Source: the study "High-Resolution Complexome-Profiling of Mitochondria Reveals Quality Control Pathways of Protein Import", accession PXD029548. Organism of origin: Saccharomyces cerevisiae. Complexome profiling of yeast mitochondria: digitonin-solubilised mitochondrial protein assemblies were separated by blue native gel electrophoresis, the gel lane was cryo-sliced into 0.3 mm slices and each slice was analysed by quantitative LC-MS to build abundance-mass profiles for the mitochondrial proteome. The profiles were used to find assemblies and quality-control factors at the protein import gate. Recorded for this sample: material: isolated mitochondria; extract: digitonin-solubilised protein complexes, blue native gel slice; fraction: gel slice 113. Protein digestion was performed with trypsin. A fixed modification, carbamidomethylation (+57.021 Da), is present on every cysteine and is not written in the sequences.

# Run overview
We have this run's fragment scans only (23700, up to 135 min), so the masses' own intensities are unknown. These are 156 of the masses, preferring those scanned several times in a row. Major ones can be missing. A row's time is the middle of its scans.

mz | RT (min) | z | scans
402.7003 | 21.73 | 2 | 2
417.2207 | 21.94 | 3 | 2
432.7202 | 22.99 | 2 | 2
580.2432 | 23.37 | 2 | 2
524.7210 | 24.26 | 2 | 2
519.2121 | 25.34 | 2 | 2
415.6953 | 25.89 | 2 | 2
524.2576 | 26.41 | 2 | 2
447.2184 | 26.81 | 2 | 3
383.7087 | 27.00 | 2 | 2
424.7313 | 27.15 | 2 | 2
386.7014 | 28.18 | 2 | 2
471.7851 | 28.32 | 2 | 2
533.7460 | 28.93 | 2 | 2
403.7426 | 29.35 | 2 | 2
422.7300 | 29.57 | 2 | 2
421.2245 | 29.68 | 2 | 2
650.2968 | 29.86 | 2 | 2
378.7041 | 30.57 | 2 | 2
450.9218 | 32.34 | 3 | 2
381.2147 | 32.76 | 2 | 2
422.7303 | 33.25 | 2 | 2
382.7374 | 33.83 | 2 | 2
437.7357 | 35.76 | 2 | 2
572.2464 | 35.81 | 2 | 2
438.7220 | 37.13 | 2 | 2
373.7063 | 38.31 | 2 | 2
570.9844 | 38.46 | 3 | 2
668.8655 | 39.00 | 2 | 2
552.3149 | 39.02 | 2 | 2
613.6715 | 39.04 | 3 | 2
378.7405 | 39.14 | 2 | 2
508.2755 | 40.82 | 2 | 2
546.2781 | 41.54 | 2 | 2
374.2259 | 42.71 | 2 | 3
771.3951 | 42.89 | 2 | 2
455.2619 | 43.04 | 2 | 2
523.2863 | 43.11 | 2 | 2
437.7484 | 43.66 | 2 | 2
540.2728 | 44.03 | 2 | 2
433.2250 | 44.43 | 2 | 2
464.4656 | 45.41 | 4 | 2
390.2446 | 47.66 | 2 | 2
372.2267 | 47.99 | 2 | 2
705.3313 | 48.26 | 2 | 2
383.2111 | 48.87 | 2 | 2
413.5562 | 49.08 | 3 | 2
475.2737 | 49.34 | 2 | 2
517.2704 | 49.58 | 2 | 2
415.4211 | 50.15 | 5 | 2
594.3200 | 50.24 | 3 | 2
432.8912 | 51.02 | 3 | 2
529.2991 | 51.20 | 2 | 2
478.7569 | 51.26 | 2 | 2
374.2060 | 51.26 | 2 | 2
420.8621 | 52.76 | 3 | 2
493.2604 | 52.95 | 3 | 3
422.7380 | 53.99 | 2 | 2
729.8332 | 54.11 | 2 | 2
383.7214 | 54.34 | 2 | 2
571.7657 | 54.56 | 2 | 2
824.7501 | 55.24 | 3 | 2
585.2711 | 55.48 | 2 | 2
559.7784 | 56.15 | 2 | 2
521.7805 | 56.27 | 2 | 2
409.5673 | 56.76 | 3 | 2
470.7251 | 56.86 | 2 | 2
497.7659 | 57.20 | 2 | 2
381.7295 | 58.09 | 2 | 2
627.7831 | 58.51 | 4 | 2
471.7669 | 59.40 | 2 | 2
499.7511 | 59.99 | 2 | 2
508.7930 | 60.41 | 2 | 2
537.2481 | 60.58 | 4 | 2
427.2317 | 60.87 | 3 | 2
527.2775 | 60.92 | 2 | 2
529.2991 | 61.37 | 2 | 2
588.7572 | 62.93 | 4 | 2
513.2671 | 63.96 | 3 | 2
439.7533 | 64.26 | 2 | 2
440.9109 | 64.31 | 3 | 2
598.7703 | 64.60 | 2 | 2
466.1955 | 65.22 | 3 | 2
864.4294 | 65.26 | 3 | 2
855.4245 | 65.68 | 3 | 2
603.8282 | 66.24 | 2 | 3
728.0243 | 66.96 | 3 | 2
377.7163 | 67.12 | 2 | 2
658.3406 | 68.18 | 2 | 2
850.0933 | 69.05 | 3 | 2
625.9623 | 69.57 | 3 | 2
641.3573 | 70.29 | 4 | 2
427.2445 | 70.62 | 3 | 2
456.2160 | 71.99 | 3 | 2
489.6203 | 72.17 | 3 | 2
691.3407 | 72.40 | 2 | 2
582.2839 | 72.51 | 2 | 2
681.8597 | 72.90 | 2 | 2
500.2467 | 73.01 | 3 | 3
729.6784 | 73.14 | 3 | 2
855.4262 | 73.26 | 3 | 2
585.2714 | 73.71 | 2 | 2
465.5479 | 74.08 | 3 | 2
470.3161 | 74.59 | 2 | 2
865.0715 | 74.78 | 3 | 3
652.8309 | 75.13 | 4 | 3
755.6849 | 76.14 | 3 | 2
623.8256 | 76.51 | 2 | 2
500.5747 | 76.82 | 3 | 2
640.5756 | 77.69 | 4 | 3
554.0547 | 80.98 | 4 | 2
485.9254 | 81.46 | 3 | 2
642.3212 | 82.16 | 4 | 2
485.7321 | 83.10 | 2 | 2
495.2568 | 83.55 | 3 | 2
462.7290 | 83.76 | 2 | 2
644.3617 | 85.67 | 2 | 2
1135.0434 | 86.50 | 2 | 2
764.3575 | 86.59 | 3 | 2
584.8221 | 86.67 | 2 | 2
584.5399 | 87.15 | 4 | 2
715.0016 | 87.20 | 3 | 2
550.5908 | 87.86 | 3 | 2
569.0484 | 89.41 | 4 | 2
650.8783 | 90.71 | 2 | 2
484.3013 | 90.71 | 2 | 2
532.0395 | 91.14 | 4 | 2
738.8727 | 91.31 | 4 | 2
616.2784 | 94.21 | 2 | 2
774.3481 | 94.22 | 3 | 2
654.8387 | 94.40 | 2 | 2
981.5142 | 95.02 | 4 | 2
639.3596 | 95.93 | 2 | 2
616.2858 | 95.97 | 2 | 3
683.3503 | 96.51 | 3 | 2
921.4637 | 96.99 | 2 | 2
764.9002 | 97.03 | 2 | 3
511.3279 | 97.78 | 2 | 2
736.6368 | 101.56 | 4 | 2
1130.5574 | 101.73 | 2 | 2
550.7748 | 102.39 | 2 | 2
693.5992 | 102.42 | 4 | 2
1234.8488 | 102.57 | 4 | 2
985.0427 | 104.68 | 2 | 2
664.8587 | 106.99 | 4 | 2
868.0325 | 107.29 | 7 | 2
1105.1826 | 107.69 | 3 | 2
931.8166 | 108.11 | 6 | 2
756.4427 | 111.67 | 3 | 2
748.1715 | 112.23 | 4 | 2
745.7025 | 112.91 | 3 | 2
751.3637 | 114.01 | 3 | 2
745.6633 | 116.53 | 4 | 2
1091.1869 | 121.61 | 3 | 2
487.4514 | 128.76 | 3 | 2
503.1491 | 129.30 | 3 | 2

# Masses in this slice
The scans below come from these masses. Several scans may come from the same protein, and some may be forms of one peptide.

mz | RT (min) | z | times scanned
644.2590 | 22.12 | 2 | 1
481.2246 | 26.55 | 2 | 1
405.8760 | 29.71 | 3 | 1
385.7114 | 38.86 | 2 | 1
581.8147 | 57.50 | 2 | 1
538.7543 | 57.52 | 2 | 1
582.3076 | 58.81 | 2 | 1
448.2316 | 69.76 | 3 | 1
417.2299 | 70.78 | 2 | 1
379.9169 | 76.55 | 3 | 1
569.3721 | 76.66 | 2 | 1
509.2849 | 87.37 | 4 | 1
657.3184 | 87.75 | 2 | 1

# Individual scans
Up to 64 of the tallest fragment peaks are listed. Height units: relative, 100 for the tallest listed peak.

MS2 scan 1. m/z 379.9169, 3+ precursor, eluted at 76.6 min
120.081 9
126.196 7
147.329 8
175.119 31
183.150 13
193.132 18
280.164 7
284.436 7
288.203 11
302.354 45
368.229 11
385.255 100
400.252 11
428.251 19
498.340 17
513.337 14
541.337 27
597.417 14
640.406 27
Candidates:
1. KGEILVIPIR [very strong, 99%]
Annotated peaks:
175.119,y(1)
288.203,y(2)
385.255,y(3)
193.132,y(3)^2+
498.340,y(4)
597.417,y(5)
428.251,b(4)
541.337,b(5)
640.406,b(6)
368.229,y(3)-17
513.337,a(5)

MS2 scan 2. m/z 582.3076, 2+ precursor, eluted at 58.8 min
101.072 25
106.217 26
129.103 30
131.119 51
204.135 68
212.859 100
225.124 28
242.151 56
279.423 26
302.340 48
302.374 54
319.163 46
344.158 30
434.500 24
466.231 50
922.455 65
Candidates:
1. LQTNQIFN[+0.9840]GK [strong, 90%]
Annotated peaks:
204.135,y(2)
319.163,y(3)
466.231,y(4)
242.151,b(2)
129.103,y(1)-18
225.124,b(2)-17
344.158,internal QTN
101.072,Imm-Q

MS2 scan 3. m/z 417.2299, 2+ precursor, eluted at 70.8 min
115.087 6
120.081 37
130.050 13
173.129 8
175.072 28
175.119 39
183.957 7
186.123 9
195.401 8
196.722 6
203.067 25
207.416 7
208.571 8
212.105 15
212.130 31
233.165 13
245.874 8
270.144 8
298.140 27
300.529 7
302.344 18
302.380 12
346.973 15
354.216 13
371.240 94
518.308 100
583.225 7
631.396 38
Candidates:
1. DSLFPVR [very strong, 98%]
Annotated peaks:
175.119,y(1)
371.240,y(3)
518.308,y(4)
631.396,y(5)
203.067,b(2)
354.216,y(3)-17
298.140,b(3)-18
175.072,a(2)
120.081,Imm-F

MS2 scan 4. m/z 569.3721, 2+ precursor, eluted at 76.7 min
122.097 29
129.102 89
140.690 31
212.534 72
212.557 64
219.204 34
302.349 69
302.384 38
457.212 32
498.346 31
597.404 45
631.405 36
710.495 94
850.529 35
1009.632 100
Candidates:
1. KGEILVIPIR [very strong, 99%]
Annotated peaks:
498.346,y(4)
597.404,y(5)
710.495,y(6)
1009.632,y(9)
850.529,b(8)

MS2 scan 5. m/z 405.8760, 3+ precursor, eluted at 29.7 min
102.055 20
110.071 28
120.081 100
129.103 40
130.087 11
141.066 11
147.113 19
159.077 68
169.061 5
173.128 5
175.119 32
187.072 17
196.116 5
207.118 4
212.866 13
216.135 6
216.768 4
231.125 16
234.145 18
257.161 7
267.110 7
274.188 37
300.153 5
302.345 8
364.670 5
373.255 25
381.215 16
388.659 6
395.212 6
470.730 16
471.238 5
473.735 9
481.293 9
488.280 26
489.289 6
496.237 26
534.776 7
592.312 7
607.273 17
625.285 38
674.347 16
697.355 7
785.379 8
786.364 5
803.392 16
Candidates:
1. FKHEGEDVVR [very strong, 99%]
Annotated peaks:
175.119,y(1)
274.188,y(2)
373.255,y(3)
488.280,y(4)
674.347,y(6)
803.392,y(7)
470.730,y(8)^2+
534.776,y(9)^2+
207.118,b(3)^2+
300.153,b(5)^2+
364.670,b(6)^2+
257.161,y(2)-17
785.379,y(7)-18
786.364,y(7)-17
159.077,internal EG-28
169.061,internal EG-18
187.072,internal EG
267.110,internal HE
102.055,Imm-E
110.071,Imm-H
120.081,Imm-F

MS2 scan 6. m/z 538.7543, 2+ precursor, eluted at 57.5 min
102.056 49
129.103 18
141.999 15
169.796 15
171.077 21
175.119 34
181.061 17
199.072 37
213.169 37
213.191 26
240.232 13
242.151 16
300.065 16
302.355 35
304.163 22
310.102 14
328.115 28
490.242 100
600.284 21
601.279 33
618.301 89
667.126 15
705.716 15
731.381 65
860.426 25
Candidates:
1. ESELQWER [very strong, 99%]
Annotated peaks:
175.119,y(1)
304.163,y(2)
490.242,y(3)
618.301,y(4)
731.381,y(5)
860.426,y(6)
600.284,y(4)-18
601.279,y(4)-17
199.072,b(2)-18
328.115,b(3)-18
102.056,a(1)
242.151,internal LQ

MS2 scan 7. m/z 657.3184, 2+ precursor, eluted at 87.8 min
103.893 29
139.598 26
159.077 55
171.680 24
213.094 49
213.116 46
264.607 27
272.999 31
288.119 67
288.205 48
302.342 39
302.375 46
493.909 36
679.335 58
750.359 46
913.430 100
Candidates:
1. TGEIYAFGWNR [very strong, 99%]
Annotated peaks:
679.335,y(5)
750.359,y(6)
913.430,y(7)
159.077,b(2)
288.119,b(3)

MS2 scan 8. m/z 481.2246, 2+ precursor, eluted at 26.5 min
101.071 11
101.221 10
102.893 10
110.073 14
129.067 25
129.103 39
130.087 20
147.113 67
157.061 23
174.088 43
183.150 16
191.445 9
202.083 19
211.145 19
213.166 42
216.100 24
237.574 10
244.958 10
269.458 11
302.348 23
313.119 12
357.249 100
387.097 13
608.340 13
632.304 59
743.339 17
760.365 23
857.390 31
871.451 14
Candidates:
1. NSQCDPIK [very strong, 98%]
Annotated peaks:
147.113,y(1)
357.249,y(3)
632.304,y(5)
760.365,y(6)
202.083,b(2)
129.103,y(1)-18
130.087,y(1)-17
743.339,y(6)-17
313.119,b(3)-17
174.088,a(2)
183.150,internal PI-28
211.145,internal PI
216.100,internal SQ
101.071,Imm-Q

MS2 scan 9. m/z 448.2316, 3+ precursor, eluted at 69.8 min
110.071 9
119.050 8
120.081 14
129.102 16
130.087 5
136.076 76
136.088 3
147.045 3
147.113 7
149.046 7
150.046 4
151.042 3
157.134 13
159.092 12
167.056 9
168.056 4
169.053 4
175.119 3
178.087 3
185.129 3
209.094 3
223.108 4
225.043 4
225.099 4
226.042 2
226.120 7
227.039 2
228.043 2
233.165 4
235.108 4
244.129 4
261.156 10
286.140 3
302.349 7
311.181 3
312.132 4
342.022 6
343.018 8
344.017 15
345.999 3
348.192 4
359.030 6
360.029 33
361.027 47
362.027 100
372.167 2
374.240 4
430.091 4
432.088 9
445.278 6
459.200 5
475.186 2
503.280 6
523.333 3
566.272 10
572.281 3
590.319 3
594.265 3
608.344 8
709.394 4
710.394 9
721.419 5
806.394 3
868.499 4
Candidates:
1. YSSHFLYALNK [very strong, 99%]
Annotated peaks:
147.113,y(1)
261.156,y(2)
374.240,y(3)
445.278,y(4)
608.344,y(5)
721.419,y(6)
868.499,y(7)
503.280,y(8)^2+
590.319,y(10)^2+
475.186,b(4)
129.102,y(1)-18
130.087,y(1)-17
244.129,y(2)-17
223.108,a(2)
312.132,internal SSH
348.192,internal LYA
372.167,internal SHF
459.200,internal SSHF
110.071,Imm-H
120.081,Imm-F
136.076,Imm-Y

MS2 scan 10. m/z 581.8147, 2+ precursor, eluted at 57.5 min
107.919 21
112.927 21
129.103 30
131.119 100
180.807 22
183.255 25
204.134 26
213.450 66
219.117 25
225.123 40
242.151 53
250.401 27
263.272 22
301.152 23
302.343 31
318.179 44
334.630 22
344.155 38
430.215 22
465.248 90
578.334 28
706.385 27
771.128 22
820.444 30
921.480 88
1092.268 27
Relative to scan 2, the neutral mass is about 0.99 Da lighter. The peaks in common include scan 2's b(2) and y(2). Shifted by that mass: scan 2's y(3) to 318.179, y(4) to 465.248.
Candidates:
1. LQTNQIFNGK [very strong, 99%]
Annotated peaks:
204.134,y(2)
318.179,y(3)
465.248,y(4)
578.334,y(5)
706.385,y(6)
820.444,y(7)
921.480,y(8)
242.151,b(2)
129.103,y(1)-18
301.152,y(3)-17
225.123,b(2)-17

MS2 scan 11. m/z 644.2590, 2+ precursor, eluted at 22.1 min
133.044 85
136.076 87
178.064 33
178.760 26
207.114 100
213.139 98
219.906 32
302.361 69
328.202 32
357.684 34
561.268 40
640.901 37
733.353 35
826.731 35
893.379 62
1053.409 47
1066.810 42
Candidates:
1. AYCCATGNDQK [strong, 90%]
Annotated peaks:
561.268,y(5)
733.353,y(7)
893.379,y(8)
1053.409,y(9)
207.114,a(2)
133.044,Imm-C(cam)
136.076,Imm-Y

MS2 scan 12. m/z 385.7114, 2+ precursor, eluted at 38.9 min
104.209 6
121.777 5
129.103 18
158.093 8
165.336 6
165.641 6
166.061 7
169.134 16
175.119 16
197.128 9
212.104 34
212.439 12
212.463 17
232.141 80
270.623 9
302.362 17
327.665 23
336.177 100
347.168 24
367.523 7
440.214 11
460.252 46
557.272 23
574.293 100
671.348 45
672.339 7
Candidates:
1. VPNLDGR [very strong, 99%]
Annotated peaks:
175.119,y(1)
232.141,y(2)
347.168,y(3)
460.252,y(4)
574.293,y(5)
671.348,y(6)
336.177,y(6)^2+
197.128,b(2)
158.093,y(1)-17
557.272,y(5)-17
327.665,y(6)-17^2+
169.134,a(2)
212.104,internal PN
440.214,internal PNLD

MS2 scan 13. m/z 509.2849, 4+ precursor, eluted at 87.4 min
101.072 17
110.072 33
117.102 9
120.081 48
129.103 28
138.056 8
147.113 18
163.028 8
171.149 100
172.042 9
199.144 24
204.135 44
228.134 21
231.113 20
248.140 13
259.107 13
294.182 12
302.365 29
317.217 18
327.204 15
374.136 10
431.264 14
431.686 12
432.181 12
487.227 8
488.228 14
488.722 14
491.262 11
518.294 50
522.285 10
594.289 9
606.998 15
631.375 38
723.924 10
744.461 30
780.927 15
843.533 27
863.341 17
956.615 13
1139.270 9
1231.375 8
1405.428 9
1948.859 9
Candidates:
1. VVQFDAGSHHLVLLSNLGK [very strong, 99%]
Annotated peaks:
147.113,y(1)
204.135,y(2)
317.217,y(3)
431.264,y(4)
518.294,y(5)
631.375,y(6)
744.461,y(7)
843.533,y(8)
956.615,y(9)
780.927,y(15)^2+
199.144,b(2)
327.204,b(3)
129.103,y(1)-18
171.149,a(2)
228.134,internal VQ
101.072,Imm-Q
110.072,Imm-H
120.081,Imm-F

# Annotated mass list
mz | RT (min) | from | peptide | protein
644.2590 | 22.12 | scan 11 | AYCCATGNDQK | FMP25
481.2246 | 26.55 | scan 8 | NSQCDPIK | FMP25
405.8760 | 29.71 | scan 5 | FKHEGEDVVR | FMP25
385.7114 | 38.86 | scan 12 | VPNLDGR | FMP25
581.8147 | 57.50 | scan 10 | LQTNQIFNGK | FMP25
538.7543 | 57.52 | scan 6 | ESELQWER | FMP25
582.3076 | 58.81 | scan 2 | LQTNQIFN[+0.9840]GK | FMP25
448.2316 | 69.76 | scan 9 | YSSHFLYALNK | FMP25
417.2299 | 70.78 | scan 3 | DSLFPVR | FMP25
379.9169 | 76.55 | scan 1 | KGEILVIPIR | FMP25
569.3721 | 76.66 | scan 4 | KGEILVIPIR | FMP25
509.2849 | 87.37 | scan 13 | VVQFDAGSHHLVLLSNLGK | FMP25
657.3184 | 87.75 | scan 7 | TGEIYAFGWNR | FMP25

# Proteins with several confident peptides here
- Scans 1, 2, 3, 4, 5, 6, 7, 8, 9, 10, 11, 12 and 13: 11 peptides of Protein FMP25, mitochondrial (FMP25, Q08023). These scans cover residues 70-77, 172-185, 233-253, 282-291, 297-326, 361-370, 390-400 and 480-487 of its 583 residues.